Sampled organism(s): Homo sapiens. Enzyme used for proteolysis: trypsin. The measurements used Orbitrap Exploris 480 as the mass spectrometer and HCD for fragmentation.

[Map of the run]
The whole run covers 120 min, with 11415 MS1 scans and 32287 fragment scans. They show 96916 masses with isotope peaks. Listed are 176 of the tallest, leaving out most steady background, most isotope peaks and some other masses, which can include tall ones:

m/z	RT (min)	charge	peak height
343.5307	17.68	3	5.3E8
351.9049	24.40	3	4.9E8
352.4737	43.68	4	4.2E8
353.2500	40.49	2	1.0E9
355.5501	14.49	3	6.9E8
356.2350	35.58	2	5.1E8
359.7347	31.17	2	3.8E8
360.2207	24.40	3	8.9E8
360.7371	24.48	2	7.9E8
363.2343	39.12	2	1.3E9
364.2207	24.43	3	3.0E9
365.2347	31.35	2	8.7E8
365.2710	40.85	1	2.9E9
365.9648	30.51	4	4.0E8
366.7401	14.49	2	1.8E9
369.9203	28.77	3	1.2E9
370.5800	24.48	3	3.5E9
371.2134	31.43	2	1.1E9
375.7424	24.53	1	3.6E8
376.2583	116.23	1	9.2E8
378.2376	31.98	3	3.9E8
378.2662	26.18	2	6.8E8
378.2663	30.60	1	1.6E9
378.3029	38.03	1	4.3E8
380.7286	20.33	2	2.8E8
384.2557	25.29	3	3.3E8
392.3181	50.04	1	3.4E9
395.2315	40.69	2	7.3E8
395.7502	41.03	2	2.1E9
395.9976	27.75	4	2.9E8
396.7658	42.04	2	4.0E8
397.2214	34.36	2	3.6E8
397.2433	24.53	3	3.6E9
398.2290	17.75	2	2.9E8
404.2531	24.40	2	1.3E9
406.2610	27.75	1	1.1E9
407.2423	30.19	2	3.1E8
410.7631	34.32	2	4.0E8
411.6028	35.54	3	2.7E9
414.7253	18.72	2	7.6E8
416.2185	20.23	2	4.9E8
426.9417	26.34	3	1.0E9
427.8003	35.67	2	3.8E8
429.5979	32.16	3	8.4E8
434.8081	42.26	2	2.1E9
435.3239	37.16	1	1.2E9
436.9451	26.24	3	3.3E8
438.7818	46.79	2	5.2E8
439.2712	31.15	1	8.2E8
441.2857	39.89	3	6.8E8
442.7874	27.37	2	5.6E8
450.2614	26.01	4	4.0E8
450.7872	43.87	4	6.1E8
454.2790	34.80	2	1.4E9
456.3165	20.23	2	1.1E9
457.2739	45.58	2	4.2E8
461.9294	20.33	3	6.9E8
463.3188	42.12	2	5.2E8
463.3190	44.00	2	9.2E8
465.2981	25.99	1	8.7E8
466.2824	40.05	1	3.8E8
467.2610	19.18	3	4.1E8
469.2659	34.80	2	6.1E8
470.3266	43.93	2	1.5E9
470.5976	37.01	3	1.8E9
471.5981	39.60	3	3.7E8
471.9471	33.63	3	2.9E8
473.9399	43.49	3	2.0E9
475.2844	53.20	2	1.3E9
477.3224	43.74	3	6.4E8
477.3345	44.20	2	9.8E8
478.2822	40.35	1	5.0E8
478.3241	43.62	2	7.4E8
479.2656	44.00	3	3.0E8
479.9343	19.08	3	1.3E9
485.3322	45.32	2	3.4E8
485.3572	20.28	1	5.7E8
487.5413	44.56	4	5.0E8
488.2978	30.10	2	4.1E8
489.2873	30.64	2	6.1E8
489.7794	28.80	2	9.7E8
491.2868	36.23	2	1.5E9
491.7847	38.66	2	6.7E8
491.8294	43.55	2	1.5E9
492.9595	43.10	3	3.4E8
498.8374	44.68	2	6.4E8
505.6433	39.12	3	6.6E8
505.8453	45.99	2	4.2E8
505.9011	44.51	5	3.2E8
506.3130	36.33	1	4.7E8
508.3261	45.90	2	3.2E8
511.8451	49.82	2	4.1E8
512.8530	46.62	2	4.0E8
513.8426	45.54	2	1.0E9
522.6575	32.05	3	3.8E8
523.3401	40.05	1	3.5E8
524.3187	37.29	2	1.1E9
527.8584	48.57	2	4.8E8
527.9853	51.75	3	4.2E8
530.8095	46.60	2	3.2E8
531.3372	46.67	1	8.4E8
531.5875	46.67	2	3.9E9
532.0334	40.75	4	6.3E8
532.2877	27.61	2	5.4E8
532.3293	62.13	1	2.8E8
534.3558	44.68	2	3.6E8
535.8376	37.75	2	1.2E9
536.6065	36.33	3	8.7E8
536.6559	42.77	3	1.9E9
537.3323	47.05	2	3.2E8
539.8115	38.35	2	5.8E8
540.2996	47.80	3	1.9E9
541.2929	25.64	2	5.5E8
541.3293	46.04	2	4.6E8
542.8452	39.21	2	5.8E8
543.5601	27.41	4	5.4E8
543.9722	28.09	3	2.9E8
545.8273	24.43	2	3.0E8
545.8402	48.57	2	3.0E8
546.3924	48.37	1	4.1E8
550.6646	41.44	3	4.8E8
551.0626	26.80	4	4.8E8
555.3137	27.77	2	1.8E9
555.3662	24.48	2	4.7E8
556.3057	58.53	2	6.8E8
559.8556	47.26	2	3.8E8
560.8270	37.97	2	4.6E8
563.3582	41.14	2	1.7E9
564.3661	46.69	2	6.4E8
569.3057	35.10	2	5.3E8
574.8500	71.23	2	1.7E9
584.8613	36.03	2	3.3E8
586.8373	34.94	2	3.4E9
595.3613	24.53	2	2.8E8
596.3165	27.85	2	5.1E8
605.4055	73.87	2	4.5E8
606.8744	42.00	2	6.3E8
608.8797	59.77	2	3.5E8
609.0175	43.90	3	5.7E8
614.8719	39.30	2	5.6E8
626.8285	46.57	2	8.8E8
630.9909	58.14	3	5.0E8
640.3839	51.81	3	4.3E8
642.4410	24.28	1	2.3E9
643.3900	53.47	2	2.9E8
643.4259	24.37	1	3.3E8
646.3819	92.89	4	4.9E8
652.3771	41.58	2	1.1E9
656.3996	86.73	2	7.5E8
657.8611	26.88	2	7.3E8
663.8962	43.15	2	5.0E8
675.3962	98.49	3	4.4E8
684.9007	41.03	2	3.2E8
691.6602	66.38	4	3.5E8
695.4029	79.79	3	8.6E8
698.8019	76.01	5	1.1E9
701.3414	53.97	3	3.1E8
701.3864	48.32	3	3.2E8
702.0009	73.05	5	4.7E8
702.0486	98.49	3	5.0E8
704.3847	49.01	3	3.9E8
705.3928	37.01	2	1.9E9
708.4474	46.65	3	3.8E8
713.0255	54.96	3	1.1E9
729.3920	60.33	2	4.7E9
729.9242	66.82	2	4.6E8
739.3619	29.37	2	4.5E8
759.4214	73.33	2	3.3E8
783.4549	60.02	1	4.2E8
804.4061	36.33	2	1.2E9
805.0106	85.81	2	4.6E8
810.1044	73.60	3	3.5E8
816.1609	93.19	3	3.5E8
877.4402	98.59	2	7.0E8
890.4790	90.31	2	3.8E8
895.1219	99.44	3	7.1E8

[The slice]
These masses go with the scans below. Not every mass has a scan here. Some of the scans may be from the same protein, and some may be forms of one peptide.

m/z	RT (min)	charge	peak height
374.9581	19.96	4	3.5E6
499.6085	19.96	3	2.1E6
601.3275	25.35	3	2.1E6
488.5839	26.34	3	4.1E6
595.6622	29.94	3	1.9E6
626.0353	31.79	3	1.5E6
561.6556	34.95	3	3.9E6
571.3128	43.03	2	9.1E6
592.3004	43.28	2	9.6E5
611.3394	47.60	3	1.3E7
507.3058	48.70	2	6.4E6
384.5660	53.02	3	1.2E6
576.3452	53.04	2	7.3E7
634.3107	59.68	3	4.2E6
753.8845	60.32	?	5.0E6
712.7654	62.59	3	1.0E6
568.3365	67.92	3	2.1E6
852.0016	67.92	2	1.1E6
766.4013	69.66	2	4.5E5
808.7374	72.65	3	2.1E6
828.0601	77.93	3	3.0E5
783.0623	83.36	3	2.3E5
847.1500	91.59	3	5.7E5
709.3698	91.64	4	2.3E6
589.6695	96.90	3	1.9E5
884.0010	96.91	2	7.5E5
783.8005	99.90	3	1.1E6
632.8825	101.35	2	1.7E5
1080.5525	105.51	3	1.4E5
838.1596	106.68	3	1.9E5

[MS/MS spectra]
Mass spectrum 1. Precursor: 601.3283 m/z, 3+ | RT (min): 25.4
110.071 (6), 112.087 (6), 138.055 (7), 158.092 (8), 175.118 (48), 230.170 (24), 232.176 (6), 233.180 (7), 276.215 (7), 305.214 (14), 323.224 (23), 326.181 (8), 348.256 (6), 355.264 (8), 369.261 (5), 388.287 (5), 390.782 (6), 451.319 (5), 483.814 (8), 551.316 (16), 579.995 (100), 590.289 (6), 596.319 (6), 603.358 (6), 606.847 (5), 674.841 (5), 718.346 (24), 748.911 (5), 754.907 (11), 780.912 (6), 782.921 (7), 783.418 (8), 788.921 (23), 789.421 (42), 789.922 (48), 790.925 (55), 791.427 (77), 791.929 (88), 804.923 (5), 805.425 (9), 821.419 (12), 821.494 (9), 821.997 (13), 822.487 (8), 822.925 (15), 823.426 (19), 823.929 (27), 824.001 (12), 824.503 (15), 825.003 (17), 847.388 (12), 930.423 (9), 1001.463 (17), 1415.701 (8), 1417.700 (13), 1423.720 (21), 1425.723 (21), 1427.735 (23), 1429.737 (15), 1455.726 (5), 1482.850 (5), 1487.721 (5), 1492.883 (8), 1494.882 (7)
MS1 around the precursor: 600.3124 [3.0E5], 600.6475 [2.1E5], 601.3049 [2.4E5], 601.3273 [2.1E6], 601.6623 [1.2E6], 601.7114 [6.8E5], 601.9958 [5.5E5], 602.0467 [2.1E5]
Peak assignments:
y1 +R: 175.118
y5: 590.289
y7 +GA: 718.346
y8 +Q(+0.98): 847.388
b1(2+) +(+304.21)-K(+304.21): 369.261
b6(2+): 606.847
y1-NH3: 158.092
y9-CH4SO: 930.423
y10-CH4SO: 1001.463
b10-H2O(2+): 805.425
precursor-CH4SO(3+): 579.995
R-NH3 immonium: 112.087
tag ion: 305.214
First choice: (+304.21)-K(+304.21)AM(+15.99)Q(+0.98)GAGTQER [65%]

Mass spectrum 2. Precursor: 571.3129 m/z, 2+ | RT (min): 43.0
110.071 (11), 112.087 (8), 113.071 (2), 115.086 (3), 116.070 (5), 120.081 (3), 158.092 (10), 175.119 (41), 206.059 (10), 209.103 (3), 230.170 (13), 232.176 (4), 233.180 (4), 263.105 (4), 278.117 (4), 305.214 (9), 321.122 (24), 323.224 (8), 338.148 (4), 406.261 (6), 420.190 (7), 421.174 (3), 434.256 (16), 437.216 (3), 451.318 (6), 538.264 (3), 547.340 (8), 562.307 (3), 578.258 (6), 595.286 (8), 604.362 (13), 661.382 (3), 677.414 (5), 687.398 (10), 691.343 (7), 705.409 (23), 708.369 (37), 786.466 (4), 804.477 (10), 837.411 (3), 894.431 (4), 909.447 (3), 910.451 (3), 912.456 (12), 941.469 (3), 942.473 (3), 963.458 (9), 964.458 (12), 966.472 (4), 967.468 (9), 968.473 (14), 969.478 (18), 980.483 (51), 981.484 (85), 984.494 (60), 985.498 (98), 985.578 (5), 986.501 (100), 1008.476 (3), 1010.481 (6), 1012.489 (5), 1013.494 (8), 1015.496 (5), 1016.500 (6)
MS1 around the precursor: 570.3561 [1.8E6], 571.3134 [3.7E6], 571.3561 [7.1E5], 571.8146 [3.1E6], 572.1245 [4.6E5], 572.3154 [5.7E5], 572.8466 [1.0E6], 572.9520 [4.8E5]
Peak assignments:
y1 +R: 175.119
y2 +M(+31.99): 338.148
y3 +V: 437.216
y4 +T: 538.264
y5 +G: 595.286
y6 +L: 708.369
b1 +(+304.21)-E: 434.256
b2 +L: 547.340
b3 +G: 604.362
b4 +T: 705.409
b5 +V: 804.477
y1-NH3: 158.092
y2-NH3: 321.122
y3-NH3: 420.190
y5-NH3: 578.258
y6-NH3: 691.343
b4-H2O: 687.398
b5-H2O: 786.466
a1: 406.261
a4: 677.414
precursor-H2O(2+): 562.307
internal-GTVM(+31.99): 421.174
R-NH3 immonium: 112.087
tag ion: 305.214
First choice: (+304.21)-ELGTVM(+31.99)R [90%]

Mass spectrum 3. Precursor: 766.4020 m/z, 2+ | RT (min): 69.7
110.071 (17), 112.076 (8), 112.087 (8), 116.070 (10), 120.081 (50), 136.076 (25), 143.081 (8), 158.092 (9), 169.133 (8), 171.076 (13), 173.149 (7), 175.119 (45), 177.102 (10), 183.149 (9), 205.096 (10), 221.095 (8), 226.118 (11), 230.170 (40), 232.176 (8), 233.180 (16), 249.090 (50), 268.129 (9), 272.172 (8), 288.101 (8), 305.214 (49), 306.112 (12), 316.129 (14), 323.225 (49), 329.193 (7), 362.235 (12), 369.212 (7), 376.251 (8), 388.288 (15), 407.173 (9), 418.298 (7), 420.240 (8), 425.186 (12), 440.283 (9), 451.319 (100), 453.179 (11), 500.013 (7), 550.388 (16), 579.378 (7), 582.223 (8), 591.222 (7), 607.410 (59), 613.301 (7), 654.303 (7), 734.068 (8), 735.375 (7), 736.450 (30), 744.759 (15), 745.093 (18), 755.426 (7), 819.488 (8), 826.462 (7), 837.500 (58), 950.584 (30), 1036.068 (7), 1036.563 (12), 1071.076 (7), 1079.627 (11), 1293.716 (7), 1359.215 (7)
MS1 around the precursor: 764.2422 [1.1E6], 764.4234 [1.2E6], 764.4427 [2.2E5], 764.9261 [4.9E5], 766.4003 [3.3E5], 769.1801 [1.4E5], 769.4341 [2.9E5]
Peak assignments:
y1 +K(+304.21): 451.319
y2 +V: 550.388
y3 +G: 607.410
y4 +E: 736.450
y5 +T: 837.500
y6 +L: 950.584
y7 +E: 1079.627
b2 +M(+15.99)T: 249.090
b3 +G: 306.112
b4 +F: 453.179
b5 +E: 582.223
y5-H2O: 819.488
b3-H2O: 288.101
a2: 221.095
a4: 425.186
internal-GF-CO: 177.102
internal-GF: 205.096
F immonium: 120.081
tag ion: 305.214
First choice: M(+15.99)TGFELTEGVK(+304.21) [99%]

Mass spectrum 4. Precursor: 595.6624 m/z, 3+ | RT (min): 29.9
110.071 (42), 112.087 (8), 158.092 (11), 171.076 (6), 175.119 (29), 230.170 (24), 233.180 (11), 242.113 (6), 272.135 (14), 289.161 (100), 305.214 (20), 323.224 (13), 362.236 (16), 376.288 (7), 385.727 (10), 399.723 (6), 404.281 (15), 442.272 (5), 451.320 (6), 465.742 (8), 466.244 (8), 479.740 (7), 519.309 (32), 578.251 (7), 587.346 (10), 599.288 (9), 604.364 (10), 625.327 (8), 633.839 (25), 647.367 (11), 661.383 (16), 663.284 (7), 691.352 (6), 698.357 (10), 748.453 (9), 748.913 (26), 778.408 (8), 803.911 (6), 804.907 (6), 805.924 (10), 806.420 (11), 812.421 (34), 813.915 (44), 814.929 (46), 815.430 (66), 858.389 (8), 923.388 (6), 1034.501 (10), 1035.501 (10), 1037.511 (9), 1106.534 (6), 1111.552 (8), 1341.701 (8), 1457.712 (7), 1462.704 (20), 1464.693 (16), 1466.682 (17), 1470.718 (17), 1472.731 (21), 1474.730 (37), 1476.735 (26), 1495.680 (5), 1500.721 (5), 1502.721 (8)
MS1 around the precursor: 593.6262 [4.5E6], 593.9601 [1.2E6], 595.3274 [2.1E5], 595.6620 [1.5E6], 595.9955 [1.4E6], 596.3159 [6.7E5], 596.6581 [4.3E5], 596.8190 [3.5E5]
Peak assignments:
y1 +R: 175.119
y2 +N: 289.161
y5 +SSD: 578.251
y9(2+): 633.839
y10(2+) +D: 691.352
b1 +(+304.21)-V: 404.281
b2 +D: 519.309
b3 +Q: 647.367
b6(2+) +AGK(+304.21): 604.364
b9(2+) +SSD: 748.913
y1-NH3: 158.092
y2-NH3: 272.135
y9-NH3(2+): 625.327
a1: 376.288
R-NH3 immonium: 112.087
tag ion: 305.214
First choice: (+304.21)-VDQAGK(+304.21)SSDNR [99%]

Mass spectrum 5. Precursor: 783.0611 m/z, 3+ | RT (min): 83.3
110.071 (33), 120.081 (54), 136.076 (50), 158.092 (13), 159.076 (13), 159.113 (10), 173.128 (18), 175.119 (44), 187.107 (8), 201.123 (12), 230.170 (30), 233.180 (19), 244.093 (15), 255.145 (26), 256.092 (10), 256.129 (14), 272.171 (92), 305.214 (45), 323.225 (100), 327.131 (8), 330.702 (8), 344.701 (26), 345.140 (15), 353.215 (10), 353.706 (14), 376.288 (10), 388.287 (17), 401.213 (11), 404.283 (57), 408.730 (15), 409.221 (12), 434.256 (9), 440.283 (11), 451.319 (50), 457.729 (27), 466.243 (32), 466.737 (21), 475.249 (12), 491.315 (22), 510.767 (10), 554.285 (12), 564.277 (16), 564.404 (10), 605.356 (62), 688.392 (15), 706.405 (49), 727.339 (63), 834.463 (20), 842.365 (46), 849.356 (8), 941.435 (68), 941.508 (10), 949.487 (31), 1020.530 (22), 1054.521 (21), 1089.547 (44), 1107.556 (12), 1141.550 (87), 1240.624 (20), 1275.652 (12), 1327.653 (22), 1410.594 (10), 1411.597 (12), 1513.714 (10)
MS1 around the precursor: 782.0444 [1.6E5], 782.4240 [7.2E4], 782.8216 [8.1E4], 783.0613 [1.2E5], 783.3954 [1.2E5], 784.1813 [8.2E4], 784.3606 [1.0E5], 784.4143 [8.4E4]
Peak assignments:
y1 +R: 175.119
y2 +P: 272.171
y3 +E: 401.213
y4 +Y: 564.277
y5 +Y: 727.339
y6 +D: 842.365
y7 +V: 941.435
y8 +I: 1054.521
y9 +S: 1141.550
y10 +V: 1240.624
y11 +S: 1327.653
y13 +DA: 1513.714
b1 +(+304.21)-V: 404.283
b2 +S: 491.315
b3 +N: 605.356
b4 +T: 706.405
b5 +Q: 834.463
b6 +D: 949.487
b7 +A: 1020.530
b8 +S: 1107.556
y1-NH3: 158.092
y2-NH3: 255.145
b4-H2O: 688.392
b8-H2O: 1089.547
b10-H2O: 1275.652
a1: 376.288
internal-AS: 159.076
internal-SV-CO: 159.113
internal-SI-CO: 173.128
internal-SV: 187.107
internal-SI: 201.123
internal-QD: 244.093
internal-YY: 327.131
internal-TQD: 345.140
Y immonium: 136.076
tag ion: 305.214
First choice: (+304.21)-VSNTQDASVSIVDYYEPR [99%]

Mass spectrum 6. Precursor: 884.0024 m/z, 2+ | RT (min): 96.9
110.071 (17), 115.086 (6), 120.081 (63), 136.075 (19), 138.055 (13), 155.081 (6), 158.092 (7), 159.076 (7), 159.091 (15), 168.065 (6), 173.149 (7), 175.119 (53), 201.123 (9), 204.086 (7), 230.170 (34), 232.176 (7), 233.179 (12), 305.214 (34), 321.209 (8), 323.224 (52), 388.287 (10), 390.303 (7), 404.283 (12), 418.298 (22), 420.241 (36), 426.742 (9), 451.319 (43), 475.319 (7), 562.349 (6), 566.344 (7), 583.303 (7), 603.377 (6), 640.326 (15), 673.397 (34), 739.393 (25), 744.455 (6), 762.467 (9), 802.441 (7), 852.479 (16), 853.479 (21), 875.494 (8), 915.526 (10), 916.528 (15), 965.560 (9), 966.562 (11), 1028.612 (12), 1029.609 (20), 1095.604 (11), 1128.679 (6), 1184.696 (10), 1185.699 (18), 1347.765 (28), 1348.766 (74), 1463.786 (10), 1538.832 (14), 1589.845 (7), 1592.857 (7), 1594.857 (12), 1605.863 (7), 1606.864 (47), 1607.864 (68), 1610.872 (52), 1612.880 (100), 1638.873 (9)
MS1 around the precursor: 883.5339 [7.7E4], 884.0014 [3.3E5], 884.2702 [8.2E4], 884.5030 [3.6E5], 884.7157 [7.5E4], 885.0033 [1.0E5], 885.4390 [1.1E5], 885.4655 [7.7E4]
Peak assignments:
y1 +R: 175.119
y7: 673.397
y8 +E: 802.441
y9 +L: 915.526
y10 +L: 1028.612
y12 +GV: 1184.696
y13 +Y: 1347.765
b1 +(+304.21)-D: 420.241
b2 +Y: 583.303
b3 +G: 640.326
b4 +V: 739.393
b5 +L: 852.479
b6 +L: 965.560
y1-NH3: 158.092
precursor-NH3(2+): 875.494
Y immonium: 136.075
tag ion: 305.214
First choice: (+304.21)-DYGVLLEGSGLALR [99%]

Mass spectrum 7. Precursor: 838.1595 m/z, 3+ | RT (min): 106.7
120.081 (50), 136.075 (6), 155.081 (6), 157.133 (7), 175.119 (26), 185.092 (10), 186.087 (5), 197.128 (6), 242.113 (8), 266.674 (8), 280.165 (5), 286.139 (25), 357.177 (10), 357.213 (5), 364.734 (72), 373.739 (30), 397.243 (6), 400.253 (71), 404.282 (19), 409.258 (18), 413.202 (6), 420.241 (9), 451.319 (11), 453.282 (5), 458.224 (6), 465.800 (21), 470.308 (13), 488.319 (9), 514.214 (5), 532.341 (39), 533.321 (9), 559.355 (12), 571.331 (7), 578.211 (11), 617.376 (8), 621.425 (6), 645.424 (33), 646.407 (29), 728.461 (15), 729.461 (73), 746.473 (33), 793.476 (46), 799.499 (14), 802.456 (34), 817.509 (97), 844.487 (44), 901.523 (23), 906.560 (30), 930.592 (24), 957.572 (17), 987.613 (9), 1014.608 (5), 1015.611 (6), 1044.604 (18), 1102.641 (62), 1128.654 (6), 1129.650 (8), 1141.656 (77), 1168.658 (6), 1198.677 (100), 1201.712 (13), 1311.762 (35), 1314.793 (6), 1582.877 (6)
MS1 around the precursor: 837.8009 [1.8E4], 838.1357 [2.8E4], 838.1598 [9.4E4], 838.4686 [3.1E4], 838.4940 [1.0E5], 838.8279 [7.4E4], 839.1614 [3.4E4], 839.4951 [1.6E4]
Peak assignments:
y1 +R: 175.119
y4 +SLI: 488.319
y5 +A: 559.355
y7 +GL: 729.461
y8 +N(+0.98): 844.487
y9 +I: 957.572
y10 +S: 1044.604
y11 +P: 1141.656
y11(2+): 571.331
y12 +G: 1198.677
y13 +L: 1311.762
y16 +GDV: 1582.877
b1 +(+304.21)-V: 404.282
b2 +Q: 532.341
b3 +I: 645.424
b4 +T: 746.473
b5 +A: 817.509
b6 +I: 930.592
b7 +G: 987.613
b8 +D: 1102.641
b9 +V: 1201.712
b10 +L: 1314.793
y4-H2O: 470.308
b4-H2O: 728.461
b5-H2O: 799.499
internal-GP: 155.081
internal-PS: 185.092
internal-GPS: 242.113
internal-IGD: 286.139
internal-AIGD: 357.177
internal-PSIN(+0.98): 413.202
First choice: (+304.21)-VQITAIGDVLGPSIN(+0.98)GLASLIR [99%]

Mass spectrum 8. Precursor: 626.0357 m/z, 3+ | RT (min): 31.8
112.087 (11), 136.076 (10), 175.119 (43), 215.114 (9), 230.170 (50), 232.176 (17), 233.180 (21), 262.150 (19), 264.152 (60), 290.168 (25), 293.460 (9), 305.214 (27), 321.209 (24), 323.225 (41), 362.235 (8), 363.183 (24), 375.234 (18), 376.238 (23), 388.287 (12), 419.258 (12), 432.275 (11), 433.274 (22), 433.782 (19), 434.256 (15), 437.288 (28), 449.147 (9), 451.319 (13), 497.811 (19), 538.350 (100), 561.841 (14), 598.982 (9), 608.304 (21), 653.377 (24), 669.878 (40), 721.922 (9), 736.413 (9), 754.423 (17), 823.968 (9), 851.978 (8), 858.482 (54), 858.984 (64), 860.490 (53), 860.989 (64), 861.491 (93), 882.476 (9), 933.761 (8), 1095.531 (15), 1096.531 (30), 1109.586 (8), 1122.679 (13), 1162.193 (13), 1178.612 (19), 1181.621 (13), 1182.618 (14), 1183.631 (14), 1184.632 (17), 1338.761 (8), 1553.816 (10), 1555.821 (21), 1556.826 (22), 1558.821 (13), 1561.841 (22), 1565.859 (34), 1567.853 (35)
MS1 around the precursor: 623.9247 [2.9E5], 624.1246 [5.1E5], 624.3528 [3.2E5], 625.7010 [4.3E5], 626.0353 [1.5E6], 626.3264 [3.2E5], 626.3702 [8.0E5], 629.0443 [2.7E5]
Peak assignments:
y1 +K(+304.21): 451.319
y2 +S: 538.350
y4 +ES: 754.423
y5 +Q: 882.476
y7(2+) +QK(+304.21): 721.922
b1 +(+304.21)-E: 434.256
b3(2+) +QK(+304.21): 497.811
b4 +Q: 1122.679
b4(2+): 561.841
b6(2+) +ES: 669.878
y4-H2O: 736.413
tag ion: 305.214
First choice: (+304.21)-EQK(+304.21)QESSK(+304.21) [95%]

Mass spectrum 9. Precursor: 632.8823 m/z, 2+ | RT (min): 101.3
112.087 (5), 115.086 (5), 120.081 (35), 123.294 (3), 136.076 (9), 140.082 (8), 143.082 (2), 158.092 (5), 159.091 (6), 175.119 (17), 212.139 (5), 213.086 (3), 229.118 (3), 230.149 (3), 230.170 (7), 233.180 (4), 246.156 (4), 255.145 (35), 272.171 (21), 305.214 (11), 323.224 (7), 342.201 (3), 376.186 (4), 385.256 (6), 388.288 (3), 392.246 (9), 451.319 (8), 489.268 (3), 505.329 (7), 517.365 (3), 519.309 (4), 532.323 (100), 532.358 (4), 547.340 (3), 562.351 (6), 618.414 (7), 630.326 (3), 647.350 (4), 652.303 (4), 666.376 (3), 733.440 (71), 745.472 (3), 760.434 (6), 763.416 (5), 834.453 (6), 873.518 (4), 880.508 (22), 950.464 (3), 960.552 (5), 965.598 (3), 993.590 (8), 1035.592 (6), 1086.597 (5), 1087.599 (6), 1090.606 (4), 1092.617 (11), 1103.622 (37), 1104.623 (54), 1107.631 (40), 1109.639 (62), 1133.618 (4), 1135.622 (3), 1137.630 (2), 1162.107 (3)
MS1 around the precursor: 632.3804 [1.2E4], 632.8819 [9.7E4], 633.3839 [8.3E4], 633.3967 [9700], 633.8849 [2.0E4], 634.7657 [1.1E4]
Peak assignments:
y1 +R: 175.119
y2 +P: 272.171
y3 +L: 385.256
y4 +F: 532.323
y5 +D: 647.350
y6 +L: 760.434
y7 +L: 873.518
b1 +(+304.21)-S: 392.246
b2 +L: 505.329
b3 +L: 618.414
b4 +D: 733.440
b5 +F: 880.508
b6 +L: 993.590
y1-NH3: 158.092
y2-NH3: 255.145
y5-NH3: 630.326
a6: 965.598
internal-LD: 229.118
internal-LLD: 342.201
internal-LDF: 376.186
internal-LLDF: 489.268
R-NH3 immonium: 112.087
F immonium: 120.081
tag ion: 305.214
First choice: (+304.21)-SLLDFLPR [99%]

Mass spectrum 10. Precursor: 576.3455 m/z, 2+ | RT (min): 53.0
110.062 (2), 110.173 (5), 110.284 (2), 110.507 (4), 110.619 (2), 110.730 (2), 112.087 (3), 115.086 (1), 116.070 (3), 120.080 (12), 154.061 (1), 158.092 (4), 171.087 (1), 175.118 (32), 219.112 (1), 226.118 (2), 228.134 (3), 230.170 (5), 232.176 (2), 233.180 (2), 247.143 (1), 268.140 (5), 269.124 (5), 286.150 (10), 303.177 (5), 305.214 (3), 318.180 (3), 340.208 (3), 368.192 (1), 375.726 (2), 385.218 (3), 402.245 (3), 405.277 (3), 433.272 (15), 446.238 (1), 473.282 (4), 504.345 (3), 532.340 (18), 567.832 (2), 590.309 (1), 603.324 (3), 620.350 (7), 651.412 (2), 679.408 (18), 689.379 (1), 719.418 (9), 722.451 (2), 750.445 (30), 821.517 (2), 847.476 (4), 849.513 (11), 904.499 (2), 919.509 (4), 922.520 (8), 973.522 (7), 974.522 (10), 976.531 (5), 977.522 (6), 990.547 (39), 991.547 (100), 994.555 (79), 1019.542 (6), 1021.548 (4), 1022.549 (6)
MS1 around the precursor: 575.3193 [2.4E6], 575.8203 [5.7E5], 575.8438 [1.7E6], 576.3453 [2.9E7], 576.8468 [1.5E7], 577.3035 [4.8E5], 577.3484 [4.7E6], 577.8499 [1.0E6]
Peak assignments:
y1 +R: 175.118
y2 +Q: 303.177
y3 +V: 402.245
y4 +A: 473.282
y5 +F: 620.350
y6 +V: 719.418
b1 +(+304.21)-Q: 433.272
b2 +V: 532.340
b3 +F: 679.408
b4 +A: 750.445
b5 +V: 849.513
y1-NH3: 158.092
y2-NH3: 286.150
y3-NH3: 385.218
y5-NH3: 603.324
a1: 405.277
a2: 504.345
a3: 651.412
a4: 722.451
a5: 821.517
precursor-NH3(2+): 567.832
internal-VFA: 318.180
internal-FAVQ: 446.238
R-NH3 immonium: 112.087
F immonium: 120.080
tag ion: 305.214
First choice: (+304.21)-QVFAVQR [99%]

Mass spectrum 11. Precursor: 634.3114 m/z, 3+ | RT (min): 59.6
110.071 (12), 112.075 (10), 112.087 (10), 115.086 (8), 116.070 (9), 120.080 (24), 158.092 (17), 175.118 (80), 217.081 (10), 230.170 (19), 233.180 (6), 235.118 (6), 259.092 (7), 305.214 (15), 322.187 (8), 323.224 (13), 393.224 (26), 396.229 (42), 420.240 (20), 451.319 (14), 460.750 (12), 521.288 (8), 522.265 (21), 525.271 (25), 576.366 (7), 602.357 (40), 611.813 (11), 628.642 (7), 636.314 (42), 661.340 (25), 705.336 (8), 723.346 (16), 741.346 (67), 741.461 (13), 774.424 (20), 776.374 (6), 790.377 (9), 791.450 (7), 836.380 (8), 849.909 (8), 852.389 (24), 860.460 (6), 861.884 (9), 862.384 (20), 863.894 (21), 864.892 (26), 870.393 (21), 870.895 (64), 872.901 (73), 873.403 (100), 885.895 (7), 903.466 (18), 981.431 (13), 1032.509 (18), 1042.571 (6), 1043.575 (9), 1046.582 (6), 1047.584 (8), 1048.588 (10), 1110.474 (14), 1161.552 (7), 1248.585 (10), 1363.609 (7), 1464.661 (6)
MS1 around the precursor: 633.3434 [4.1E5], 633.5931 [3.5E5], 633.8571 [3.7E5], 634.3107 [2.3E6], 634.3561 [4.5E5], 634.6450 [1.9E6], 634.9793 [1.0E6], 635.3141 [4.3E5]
Peak assignments:
y1 +R: 175.118
y2 +F: 322.187
y3 +A: 393.224
y4 +E: 522.265
y6 +IR: 791.450
y6(2+): 396.229
y7(2+) +E: 460.750
y8(2+) +E: 525.271
y12(2+): 741.346
b1 +(+304.21)-D: 420.240
b2 +T: 521.288
b3 +D: 636.314
b4 +S: 723.346
b5 +E: 852.389
b6 +E: 981.431
b7 +E: 1110.474
b11(2+): 790.377
y1-NH3: 158.092
y5-NH3: 661.340
y6-NH3: 774.424
y7-NH3: 903.466
y8-NH3: 1032.509
y9-NH3: 1161.552
y10-NH3: 1248.585
y11-NH3: 1363.609
y12-NH3: 1464.661
b4-H2O: 705.336
internal-TD: 217.081
internal-EE: 259.092
R-NH3 immonium: 112.087
F immonium: 120.080
tag ion: 305.214
First choice: (+304.21)-DTDSEEEIREAFR [99%]

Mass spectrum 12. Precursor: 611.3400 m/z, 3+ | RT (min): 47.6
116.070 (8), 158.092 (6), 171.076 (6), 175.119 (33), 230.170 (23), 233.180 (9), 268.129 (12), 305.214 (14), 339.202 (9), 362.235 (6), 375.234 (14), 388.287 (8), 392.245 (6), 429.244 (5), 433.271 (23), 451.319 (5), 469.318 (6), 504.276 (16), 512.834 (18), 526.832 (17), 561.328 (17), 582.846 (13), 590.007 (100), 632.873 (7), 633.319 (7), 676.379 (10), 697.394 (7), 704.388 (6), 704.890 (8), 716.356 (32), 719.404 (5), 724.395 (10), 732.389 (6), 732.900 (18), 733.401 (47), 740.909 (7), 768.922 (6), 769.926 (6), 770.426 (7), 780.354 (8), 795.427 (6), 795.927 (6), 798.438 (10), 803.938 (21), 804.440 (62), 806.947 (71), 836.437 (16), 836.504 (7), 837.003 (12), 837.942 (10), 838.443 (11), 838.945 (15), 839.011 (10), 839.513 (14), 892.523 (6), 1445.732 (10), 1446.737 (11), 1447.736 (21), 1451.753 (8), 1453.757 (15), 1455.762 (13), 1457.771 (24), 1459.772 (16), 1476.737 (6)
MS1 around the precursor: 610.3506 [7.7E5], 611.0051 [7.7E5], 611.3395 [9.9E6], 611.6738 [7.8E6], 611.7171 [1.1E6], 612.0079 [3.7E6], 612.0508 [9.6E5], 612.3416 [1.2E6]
Peak assignments:
y1 +R: 175.119
y3 +SI: 375.234
y4 +E: 504.276
y5 +E: 633.319
y6 +M(+15.99): 780.354
b1 +(+304.21)-S: 392.245
b3(2+) +LK(+304.21): 469.318
b4(2+) +D: 526.832
b7 +M(+15.99)EE: 1457.771
y1-NH3: 158.092
y6-CH4SO: 716.356
precursor-CH4SO(3+): 590.007
tag ion: 305.214
First choice: (+304.21)-SLK(+304.21)DM(+15.99)EESIR [90%]

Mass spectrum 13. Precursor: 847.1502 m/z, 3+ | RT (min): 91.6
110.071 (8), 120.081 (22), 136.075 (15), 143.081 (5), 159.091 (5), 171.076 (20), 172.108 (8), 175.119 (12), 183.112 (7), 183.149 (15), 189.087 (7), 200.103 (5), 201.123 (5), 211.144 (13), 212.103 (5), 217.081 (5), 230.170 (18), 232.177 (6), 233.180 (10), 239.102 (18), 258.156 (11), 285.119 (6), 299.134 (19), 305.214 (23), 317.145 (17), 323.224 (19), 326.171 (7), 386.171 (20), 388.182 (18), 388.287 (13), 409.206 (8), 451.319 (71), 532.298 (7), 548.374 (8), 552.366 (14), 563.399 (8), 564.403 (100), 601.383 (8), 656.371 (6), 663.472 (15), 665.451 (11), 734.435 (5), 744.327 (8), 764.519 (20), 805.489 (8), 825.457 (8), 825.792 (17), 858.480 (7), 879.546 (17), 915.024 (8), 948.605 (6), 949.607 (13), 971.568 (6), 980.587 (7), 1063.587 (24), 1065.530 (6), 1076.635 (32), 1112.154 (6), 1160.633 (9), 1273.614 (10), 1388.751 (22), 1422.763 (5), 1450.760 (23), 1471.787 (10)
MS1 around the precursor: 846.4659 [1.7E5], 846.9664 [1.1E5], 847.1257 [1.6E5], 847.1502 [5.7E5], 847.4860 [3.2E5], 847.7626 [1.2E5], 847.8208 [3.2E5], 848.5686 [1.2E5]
Peak assignments:
y1 +K(+304.21): 451.319
y2 +L: 564.403
y3 +V: 663.472
y4 +T: 764.519
y5 +D: 879.546
y13(2+): 858.480
y14(2+) +I: 915.024
y15(2+) +I: 971.568
y17(2+) +PL: 1076.635
y18(2+) +A: 1112.154
b2 +ST: 189.087
b3 +Q: 317.145
b4 +A: 388.182
b9: 980.587
b14: 1450.760
b2-H2O: 171.076
b3-H2O: 299.134
a14: 1422.763
internal-QA-CO: 172.108
internal-TV-H2O: 183.112
internal-PL-CO: 183.149
internal-QA: 200.103
internal-TV: 201.123
internal-PL: 211.144
internal-NP: 212.103
internal-DT: 217.081
internal-PLD: 326.171
tag ion: 305.214
First choice: STQAPLIIRPDSGNPLDTVLK(+304.21) [99%]

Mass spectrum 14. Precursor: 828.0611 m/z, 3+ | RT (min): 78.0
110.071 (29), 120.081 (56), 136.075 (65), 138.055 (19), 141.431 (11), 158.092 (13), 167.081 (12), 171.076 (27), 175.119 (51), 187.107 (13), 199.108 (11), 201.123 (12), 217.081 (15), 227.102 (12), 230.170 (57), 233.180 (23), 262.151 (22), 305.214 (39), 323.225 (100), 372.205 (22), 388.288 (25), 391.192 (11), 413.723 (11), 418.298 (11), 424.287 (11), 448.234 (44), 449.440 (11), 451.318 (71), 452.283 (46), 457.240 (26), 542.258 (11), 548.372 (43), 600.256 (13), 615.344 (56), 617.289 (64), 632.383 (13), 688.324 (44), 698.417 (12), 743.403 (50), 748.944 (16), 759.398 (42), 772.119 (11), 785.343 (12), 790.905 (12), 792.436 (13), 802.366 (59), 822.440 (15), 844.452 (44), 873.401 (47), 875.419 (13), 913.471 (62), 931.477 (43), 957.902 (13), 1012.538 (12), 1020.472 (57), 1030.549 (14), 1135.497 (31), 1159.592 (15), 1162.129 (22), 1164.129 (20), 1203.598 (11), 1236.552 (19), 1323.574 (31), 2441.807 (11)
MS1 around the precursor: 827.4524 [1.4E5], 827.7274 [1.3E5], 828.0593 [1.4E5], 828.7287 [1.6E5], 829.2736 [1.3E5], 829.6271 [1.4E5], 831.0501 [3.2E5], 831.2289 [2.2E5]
Peak assignments:
y1 +R: 175.119
y2 +S: 262.151
y3 +E: 391.192
y5 +PE: 617.289
y6 +A: 688.324
y7 +N: 802.366
y8 +A: 873.401
y9 +F: 1020.472
y10 +D: 1135.497
y11 +T: 1236.552
y12 +S: 1323.574
b1 +(+304.21)-F: 452.283
b2 +Y: 615.344
b3 +Q: 743.403
b4 +T: 844.452
b5 +S: 931.477
b6 +V: 1030.549
b7 +E: 1159.592
y1-NH3: 158.092
y5-NH3: 600.256
y7-NH3: 785.343
b5-H2O: 913.471
b6-H2O: 1012.538
a1: 424.287
internal-SV: 187.107
internal-PE-CO: 199.108
internal-ES: 217.081
internal-PE: 227.102
F immonium: 120.081
Y immonium: 136.075
tag ion: 305.214
First choice: (+304.21)-FYQTSVESTDFANAPEESR [99%]

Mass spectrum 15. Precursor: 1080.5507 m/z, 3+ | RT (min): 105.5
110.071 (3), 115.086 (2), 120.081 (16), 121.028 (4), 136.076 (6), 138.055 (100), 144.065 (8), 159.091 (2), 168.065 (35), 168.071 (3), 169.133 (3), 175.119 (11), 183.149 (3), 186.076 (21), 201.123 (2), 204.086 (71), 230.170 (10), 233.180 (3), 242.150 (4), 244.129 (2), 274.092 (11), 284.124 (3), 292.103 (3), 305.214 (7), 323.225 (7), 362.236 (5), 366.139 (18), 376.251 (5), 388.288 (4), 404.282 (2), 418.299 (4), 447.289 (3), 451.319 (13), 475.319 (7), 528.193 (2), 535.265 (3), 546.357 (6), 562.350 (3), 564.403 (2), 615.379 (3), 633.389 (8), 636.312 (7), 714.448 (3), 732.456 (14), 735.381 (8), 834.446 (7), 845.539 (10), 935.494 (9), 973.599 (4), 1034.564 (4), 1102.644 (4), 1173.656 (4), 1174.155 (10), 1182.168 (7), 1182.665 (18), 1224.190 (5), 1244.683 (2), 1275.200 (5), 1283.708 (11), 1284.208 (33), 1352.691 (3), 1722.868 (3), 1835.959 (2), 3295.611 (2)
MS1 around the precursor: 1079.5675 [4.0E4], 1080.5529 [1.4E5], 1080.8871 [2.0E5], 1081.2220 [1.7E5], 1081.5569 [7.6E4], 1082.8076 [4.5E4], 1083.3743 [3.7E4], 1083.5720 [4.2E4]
Peak assignments:
y1 +R: 175.119
y4 +SLC(+57.02): 535.265
y5 +T: 636.312
y6 +V: 735.381
y7 +V: 834.446
y8 +T: 935.494
y9 +V: 1034.564
b1 +(+304.21)-G: 362.236
b2 +I: 475.319
b3 +A: 546.357
b4 +S: 633.389
b5 +V: 732.456
b6 +L: 845.539
b7 +Q: 973.599
b8 +E: 1102.644
b4-H2O: 615.379
b5-H2O: 714.448
ox HexNAc fragment: 138.055
ox HexNAc fragment: 144.065
ox HexNAc-2H2O: 168.065
ox HexNAc-H2O: 186.076
ox HexNAc: 204.086
ox HexHexNAc: 366.139
ox Hex2HexNAc: 528.193
Y0(2+): 1182.168
Y1(2+): 1283.708
internal-VT: 201.123
internal-LQ: 242.150
tag ion: 305.214
Y0(2+) M+1: 1182.665
Y1(2+) M+1: 1284.208
First choice: (+304.21)-GIASVLQELNVTVVTSLC(+57.02)R plus an N-glycan near 876 Da; its composition is open [90%]

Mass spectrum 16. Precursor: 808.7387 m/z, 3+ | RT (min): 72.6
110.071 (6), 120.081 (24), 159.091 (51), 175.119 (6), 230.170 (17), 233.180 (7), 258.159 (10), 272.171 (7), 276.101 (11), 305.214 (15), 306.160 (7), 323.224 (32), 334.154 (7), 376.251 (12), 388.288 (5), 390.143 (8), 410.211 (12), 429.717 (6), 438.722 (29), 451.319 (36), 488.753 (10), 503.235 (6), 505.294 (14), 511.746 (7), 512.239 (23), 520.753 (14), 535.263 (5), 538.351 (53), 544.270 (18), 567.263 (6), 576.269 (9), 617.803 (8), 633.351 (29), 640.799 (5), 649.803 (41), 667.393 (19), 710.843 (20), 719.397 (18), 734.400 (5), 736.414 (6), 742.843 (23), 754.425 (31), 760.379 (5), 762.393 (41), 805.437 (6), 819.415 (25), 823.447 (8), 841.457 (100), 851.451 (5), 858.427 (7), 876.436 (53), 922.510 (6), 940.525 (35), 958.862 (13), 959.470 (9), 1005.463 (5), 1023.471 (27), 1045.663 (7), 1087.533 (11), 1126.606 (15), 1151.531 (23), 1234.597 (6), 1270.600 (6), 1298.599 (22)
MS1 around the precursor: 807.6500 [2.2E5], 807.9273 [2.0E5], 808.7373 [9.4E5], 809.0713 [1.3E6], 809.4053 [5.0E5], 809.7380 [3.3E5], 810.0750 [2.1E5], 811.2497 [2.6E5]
Peak assignments:
y1 +K(+304.21): 451.319
y2 +S: 538.351
y3 +E: 667.393
y4 +S: 754.425
y5 +S: 841.457
y6 +V: 940.525
y7 +W: 1126.606
b1 +(+304.21)-A: 376.251
b2 +E: 505.294
b3 +Q: 633.351
b4 +E: 762.393
b5 +G: 819.415
b6 +G: 876.436
b7 +M(+15.99): 1023.471
b8 +Q: 1151.531
b9 +F: 1298.599
y4-H2O: 736.414
y5-H2O: 823.447
y6-H2O: 922.510
b6-H2O: 858.427
b7-CH4SO: 959.470
b7-H2O: 1005.463
b8-CH4SO: 1087.533
b9-CH4SO: 1234.597
a4: 734.400
a9: 1270.600
internal-M(+15.99)Q: 276.101
internal-FW-CO: 306.160
internal-FW: 334.154
internal-GGM(+15.99)Q: 390.143
F immonium: 120.081
W immonium: 159.091
tag ion: 305.214
First choice: (+304.21)-AEQEGGM(+15.99)QFWVSSESK(+304.21) [99%]

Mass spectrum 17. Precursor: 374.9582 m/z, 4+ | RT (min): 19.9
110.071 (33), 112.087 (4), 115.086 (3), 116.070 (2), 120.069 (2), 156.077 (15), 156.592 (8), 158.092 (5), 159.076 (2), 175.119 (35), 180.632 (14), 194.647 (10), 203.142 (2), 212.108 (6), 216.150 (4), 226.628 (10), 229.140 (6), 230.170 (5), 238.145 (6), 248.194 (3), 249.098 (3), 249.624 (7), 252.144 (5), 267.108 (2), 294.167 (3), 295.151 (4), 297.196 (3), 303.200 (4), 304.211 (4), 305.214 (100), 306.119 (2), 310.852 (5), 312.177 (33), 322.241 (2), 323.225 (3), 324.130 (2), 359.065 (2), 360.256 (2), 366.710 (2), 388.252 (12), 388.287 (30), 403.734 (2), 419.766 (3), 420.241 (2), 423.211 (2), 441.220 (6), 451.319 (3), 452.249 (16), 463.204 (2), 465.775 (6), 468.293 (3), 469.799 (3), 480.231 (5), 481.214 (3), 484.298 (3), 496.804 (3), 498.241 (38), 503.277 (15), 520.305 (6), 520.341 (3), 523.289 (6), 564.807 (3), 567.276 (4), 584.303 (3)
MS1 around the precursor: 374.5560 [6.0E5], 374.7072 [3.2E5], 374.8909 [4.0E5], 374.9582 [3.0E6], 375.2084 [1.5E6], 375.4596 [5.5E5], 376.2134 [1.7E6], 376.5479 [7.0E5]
Peak assignments:
y1 +R: 175.119
y2 +H: 312.177
y2(2+): 156.592
y3 +E: 441.220
y4 +G: 498.241
y4(2+): 249.624
y5(2+) +K(+304.21): 465.775
y5(3+): 310.852
y6(2+) +D: 523.289
b1 +(+304.21)-M(+15.99): 452.249
b2 +D: 567.276
y1-NH3: 158.092
y2-H2O: 294.167
y2-NH3: 295.151
y3-H2O: 423.211
y3-H2O(2+): 212.108
y4-H2O: 480.231
y4-NH3: 481.214
b2-CH4SO: 503.277
internal-EH-H2O: 249.098
internal-EH: 267.108
internal-GEH-H2O: 306.119
internal-GEH: 324.130
H immonium: 110.071
R-NH3 immonium: 112.087
tag ion: 305.214
First choice: (+304.21)-M(+15.99)DK(+304.21)GEHR [99%]

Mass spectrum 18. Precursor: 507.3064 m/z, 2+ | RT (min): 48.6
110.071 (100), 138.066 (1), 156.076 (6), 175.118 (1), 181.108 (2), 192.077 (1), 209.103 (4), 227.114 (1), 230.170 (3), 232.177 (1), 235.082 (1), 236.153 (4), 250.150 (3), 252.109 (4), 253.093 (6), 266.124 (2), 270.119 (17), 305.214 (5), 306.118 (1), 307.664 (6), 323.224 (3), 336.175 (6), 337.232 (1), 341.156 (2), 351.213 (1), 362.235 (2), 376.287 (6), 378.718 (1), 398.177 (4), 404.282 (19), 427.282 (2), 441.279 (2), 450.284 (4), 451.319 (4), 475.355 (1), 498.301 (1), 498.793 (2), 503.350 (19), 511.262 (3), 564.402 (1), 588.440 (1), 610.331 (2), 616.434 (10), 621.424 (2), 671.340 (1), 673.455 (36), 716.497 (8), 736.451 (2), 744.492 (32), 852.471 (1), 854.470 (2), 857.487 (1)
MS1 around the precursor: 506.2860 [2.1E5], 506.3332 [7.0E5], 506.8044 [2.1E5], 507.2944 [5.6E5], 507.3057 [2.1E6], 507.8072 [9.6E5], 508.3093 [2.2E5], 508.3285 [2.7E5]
Peak assignments:
y2 +HN: 270.119
y3 +A: 341.156
y4 +G: 398.177
y5 +L: 511.262
y6 +V: 610.331
b1 +(+304.21)-V: 404.282
b2 +V: 503.350
b3 +L: 616.434
b4 +G: 673.455
b5 +A: 744.492
b6(2+) +H: 441.279
y2-H2O: 252.109
y2-NH3: 253.093
a1: 376.287
a2: 475.355
a3: 588.440
a5: 716.497
precursor-H2O(2+): 498.301
precursor-NH3(2+): 498.793
internal-AH-CO: 181.108
internal-AH: 209.103
internal-GAH: 266.124
H immonium: 110.071
tag ion: 305.214
First choice: (+304.21)-VVLGAHN [99%]

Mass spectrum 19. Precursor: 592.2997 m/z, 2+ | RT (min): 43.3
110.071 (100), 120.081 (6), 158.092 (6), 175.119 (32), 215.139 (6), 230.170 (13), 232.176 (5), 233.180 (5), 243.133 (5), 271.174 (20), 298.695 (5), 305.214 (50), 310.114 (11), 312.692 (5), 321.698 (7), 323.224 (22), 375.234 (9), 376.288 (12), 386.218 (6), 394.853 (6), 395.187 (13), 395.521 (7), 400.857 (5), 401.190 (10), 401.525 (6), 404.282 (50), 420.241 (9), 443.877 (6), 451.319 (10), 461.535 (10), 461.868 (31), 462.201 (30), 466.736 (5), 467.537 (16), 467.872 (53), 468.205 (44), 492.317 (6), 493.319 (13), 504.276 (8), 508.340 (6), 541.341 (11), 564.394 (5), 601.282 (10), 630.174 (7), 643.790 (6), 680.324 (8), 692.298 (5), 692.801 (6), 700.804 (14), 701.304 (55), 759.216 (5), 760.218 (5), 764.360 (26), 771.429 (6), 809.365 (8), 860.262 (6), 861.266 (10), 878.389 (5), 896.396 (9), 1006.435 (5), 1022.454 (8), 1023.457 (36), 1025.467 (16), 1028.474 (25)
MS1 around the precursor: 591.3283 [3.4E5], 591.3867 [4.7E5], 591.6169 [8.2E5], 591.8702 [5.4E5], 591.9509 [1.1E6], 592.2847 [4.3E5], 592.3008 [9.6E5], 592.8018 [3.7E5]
Compared with scan 12, the neutral mass is about 648.41 Da lighter. Recurring here: scan 12's y1, y3 and y4. Shifted by that mass: that scan's b7 to 809.365 (b4 here).
Peak assignments:
y1 +R: 175.119
y3 +SI: 375.234
y4 +E: 504.276
y6 +ME: 764.360
b1 +(+304.21)-D: 420.241
b3 +ME: 680.324
b4 +E: 809.365
b5 +S: 896.396
y1-NH3: 158.092
y2-NH3: 271.174
b5-H2O: 878.389
tag ion: 305.214
First choice: (+304.21)-DMEESIR [90%]

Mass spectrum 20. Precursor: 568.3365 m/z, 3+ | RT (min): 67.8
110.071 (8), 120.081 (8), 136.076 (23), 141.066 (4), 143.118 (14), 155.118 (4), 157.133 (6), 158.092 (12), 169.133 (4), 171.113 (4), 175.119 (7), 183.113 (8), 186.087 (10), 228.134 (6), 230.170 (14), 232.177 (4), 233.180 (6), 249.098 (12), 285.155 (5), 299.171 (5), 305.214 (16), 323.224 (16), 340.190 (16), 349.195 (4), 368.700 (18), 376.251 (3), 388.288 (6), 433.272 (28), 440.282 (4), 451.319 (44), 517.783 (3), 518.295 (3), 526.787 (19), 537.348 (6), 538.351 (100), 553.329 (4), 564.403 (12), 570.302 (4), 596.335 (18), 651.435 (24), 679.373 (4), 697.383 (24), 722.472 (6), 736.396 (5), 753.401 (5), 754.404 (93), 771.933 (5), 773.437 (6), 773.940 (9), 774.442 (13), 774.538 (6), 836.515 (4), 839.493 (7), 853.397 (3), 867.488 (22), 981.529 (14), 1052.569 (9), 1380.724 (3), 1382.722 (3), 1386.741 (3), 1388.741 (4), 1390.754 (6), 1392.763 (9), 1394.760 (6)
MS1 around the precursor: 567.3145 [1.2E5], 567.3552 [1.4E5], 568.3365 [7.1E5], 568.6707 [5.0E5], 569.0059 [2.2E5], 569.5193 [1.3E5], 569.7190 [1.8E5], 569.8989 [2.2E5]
Peak assignments:
y1 +K(+304.21): 451.319
y2 +S: 538.351
y3 +I: 651.435
y4 +A: 722.472
y5 +N: 836.515
b1 +(+304.21)-Q: 433.272
b2 +Y: 596.335
b3 +T: 697.383
b4 +G: 754.404
b5 +I: 867.488
b6 +N: 981.529
b7 +A: 1052.569
b3-H2O: 679.373
b4-H2O: 736.396
a5: 839.493
internal-GI-CO: 143.118
internal-NA-CO: 158.092
internal-GI: 171.113
internal-NA: 186.087
internal-IN: 228.134
internal-GIN: 285.155
internal-INA: 299.171
Y immonium: 136.076
tag ion: 305.214
First choice: (+304.21)-QYTGINAISK(+304.21) [99%]

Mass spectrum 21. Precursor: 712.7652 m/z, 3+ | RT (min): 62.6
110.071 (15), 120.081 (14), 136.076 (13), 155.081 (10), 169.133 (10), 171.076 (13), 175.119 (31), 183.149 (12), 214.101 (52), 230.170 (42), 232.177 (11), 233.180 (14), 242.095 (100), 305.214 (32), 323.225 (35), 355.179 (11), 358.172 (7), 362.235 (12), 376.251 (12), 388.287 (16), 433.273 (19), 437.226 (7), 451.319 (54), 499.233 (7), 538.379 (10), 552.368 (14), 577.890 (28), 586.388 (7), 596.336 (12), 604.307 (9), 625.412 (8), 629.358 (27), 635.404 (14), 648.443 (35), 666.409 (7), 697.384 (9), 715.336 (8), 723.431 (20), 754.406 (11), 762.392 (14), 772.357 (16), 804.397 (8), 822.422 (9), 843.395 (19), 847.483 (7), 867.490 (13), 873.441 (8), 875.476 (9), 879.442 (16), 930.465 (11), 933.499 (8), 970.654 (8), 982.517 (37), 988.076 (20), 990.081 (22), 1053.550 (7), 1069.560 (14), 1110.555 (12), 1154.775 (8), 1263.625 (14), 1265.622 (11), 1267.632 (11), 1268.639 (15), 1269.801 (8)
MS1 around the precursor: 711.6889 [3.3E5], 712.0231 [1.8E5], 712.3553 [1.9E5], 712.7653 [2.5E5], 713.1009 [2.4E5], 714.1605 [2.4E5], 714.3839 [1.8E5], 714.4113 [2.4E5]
Relative to scan 20, this peptide measures about 433.29 Da heavier. Shared peaks include scan 20's b1, b2, b3, b4, b5 and y1. Moved by the same mass: that scan's y5 to 1269.801 (y6 here).
Peak assignments:
y1 +K(+304.21): 451.319
y3 +SK(+304.21): 970.654
y5 +AI: 1154.775
y5(2+): 577.890
y6 +N(+0.98): 1269.801
y6(2+): 635.404
b1 +(+304.21)-Q: 433.273
b2 +Y: 596.336
b3 +T: 697.384
b4 +G: 754.406
b5 +I: 867.490
b6 +N(+0.98): 982.517
b7 +A: 1053.550
Y immonium: 136.076
tag ion: 305.214
First choice: (+304.21)-QYTGIN(+0.98)AISK(+304.21)K(+304.21) [99%]

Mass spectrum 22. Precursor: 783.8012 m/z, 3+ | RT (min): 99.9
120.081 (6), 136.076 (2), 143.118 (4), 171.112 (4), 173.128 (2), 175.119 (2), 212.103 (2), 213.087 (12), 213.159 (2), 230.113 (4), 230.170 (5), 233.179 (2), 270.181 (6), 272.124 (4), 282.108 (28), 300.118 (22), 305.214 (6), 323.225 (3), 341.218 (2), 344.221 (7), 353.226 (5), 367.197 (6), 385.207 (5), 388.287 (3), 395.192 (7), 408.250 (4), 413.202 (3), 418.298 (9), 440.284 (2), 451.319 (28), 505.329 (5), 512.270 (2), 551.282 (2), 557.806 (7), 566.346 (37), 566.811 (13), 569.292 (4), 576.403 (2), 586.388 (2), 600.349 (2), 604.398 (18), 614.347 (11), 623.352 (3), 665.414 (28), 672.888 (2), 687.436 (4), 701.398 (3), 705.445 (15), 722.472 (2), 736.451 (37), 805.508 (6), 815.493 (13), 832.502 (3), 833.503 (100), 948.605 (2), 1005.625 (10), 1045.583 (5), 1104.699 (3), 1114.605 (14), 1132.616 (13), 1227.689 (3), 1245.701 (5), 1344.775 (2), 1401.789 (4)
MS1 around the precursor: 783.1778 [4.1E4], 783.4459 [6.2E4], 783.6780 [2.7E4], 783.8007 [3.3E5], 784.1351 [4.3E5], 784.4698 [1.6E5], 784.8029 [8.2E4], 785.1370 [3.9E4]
Peak assignments:
y1 +K(+304.21): 451.319
y2 +D: 566.346
y3 +V: 665.414
y4 +A: 736.451
y6 +IV: 948.605
y7 +G: 1005.625
y8 +V: 1104.699
b1 +(+304.21)-I: 418.298
b2 +S: 505.329
b3 +V: 604.398
b4 +T: 705.445
b5 +Q: 833.503
b7 +PD: 1045.583
b8 +S: 1132.616
b9 +I: 1245.701
b10 +V: 1344.775
b11 +G: 1401.789
b3-H2O: 586.388
b4-H2O: 687.436
b5-H2O: 815.493
b8-H2O: 1114.605
b9-H2O: 1227.689
a3: 576.403
a5: 805.508
internal-GI-CO: 143.118
internal-GI: 171.112
internal-TQ-H2O: 212.103
internal-PD: 213.087
internal-IV: 213.159
internal-TQ: 230.113
internal-IVG: 270.181
internal-PDS-H2O: 282.108
internal-PDS: 300.118
internal-GIVA: 341.218
internal-VAVD: 385.207
internal-PDSI: 413.202
internal-PDSIV: 512.270
internal-PDSIVG: 569.292
tag ion: 305.214
First choice: (+304.21)-ISVTQPDSIVGIVAVDK(+304.21) [99%]

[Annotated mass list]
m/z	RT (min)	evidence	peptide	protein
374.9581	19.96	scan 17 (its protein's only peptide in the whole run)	(+304.21)-M(+15.99)DK(+304.21)GEHR	EWSR1 (rests on one peptide)
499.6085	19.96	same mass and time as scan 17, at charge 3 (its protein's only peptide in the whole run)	(+304.21)-M(+15.99)DK(+304.21)GEHR	EWSR1 (rests on one peptide)
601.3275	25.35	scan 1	(+304.21)-K(+304.21)AM(+15.99)Q(+0.98)GAGTQER (uncertain)	ANXA7, if the peptide is right
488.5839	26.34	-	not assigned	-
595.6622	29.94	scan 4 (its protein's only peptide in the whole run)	(+304.21)-VDQAGK(+304.21)SSDNR	CIRBP (rests on one peptide)
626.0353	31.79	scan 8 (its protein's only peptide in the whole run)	(+304.21)-EQK(+304.21)QESSK(+304.21)	CLMN (rests on one peptide)
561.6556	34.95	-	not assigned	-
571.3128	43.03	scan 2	(+304.21)-ELGTVM(+31.99)R	CALM1 (or a close relative)
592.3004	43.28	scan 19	(+304.21)-DMEESIR	PRKCSH
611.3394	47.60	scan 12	(+304.21)-SLK(+304.21)DM(+15.99)EESIR	PRKCSH
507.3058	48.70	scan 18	(+304.21)-VVLGAHN	ELANE (or a close relative)
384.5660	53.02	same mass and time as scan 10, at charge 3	(+304.21)-QVFAVQR	ELANE
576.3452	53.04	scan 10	(+304.21)-QVFAVQR	ELANE
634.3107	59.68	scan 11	(+304.21)-DTDSEEEIREAFR	CALM1
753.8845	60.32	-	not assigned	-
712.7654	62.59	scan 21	(+304.21)-QYTGIN(+0.98)AISK(+304.21)K(+304.21)	ACTR3
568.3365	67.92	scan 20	(+304.21)-QYTGINAISK(+304.21)	ACTR3
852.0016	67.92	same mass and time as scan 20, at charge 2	(+304.21)-QYTGINAISK(+304.21)	ACTR3
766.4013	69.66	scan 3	M(+15.99)TGFELTEGVK(+304.21)	DSG1, a contaminant
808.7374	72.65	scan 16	(+304.21)-AEQEGGM(+15.99)QFWVSSESK(+304.21)	CD109
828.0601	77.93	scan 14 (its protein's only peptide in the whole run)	(+304.21)-FYQTSVESTDFANAPEESR	SERPINB4 (rests on one peptide)
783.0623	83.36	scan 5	(+304.21)-VSNTQDASVSIVDYYEPR	CD109
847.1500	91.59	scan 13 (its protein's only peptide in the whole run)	STQAPLIIRPDSGNPLDTVLK(+304.21)	NAMPT (rests on one peptide)
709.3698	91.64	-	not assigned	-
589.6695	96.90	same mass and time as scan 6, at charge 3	(+304.21)-DYGVLLEGSGLALR	PRDX3
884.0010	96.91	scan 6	(+304.21)-DYGVLLEGSGLALR	PRDX3
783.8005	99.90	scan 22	(+304.21)-ISVTQPDSIVGIVAVDK(+304.21)	CD109
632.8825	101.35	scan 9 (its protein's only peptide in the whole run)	(+304.21)-SLLDFLPR	SEC24C (rests on one peptide)
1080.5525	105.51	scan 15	(+304.21)-GIASVLQELNVTVVTSLC(+57.02)R plus an N-glycan near 876 Da; its composition is open	ELANE
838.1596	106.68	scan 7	(+304.21)-VQITAIGDVLGPSIN(+0.98)GLASLIR	CD109

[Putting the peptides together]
- Scans 2 and 11: 2 peptides of Calmodulin-1 (CALM1, P0DP23). These scans cover residues 32-38 and 79-91 of its 149 residues. 1 of the peptides could also come from a close relative.
- Scans 5, 7, 16 and 22: 4 peptides of CD109 antigen (CD109, Q6YHK3). These scans cover residues 578-594, 895-916, 1115-1130 and 1371-1388 of its 1445 residues.
- Scans 10, 15 and 18: 3 peptides of Neutrophil elastase (ELANE, P08246). These scans cover residues 82-88, 97-103 and 164-182 of its 267 residues. 1 of the peptides could also come from a close relative.
- Scans 12 and 19: 2 peptides of Glucosidase 2 subunit beta (PRKCSH, P14314). These scans cover residues 383-392 of its 528 residues.
- Scans 20 and 21: 2 peptides of Actin-related protein 3 (ACTR3, P61158). These scans cover residues 255-265 of its 418 residues.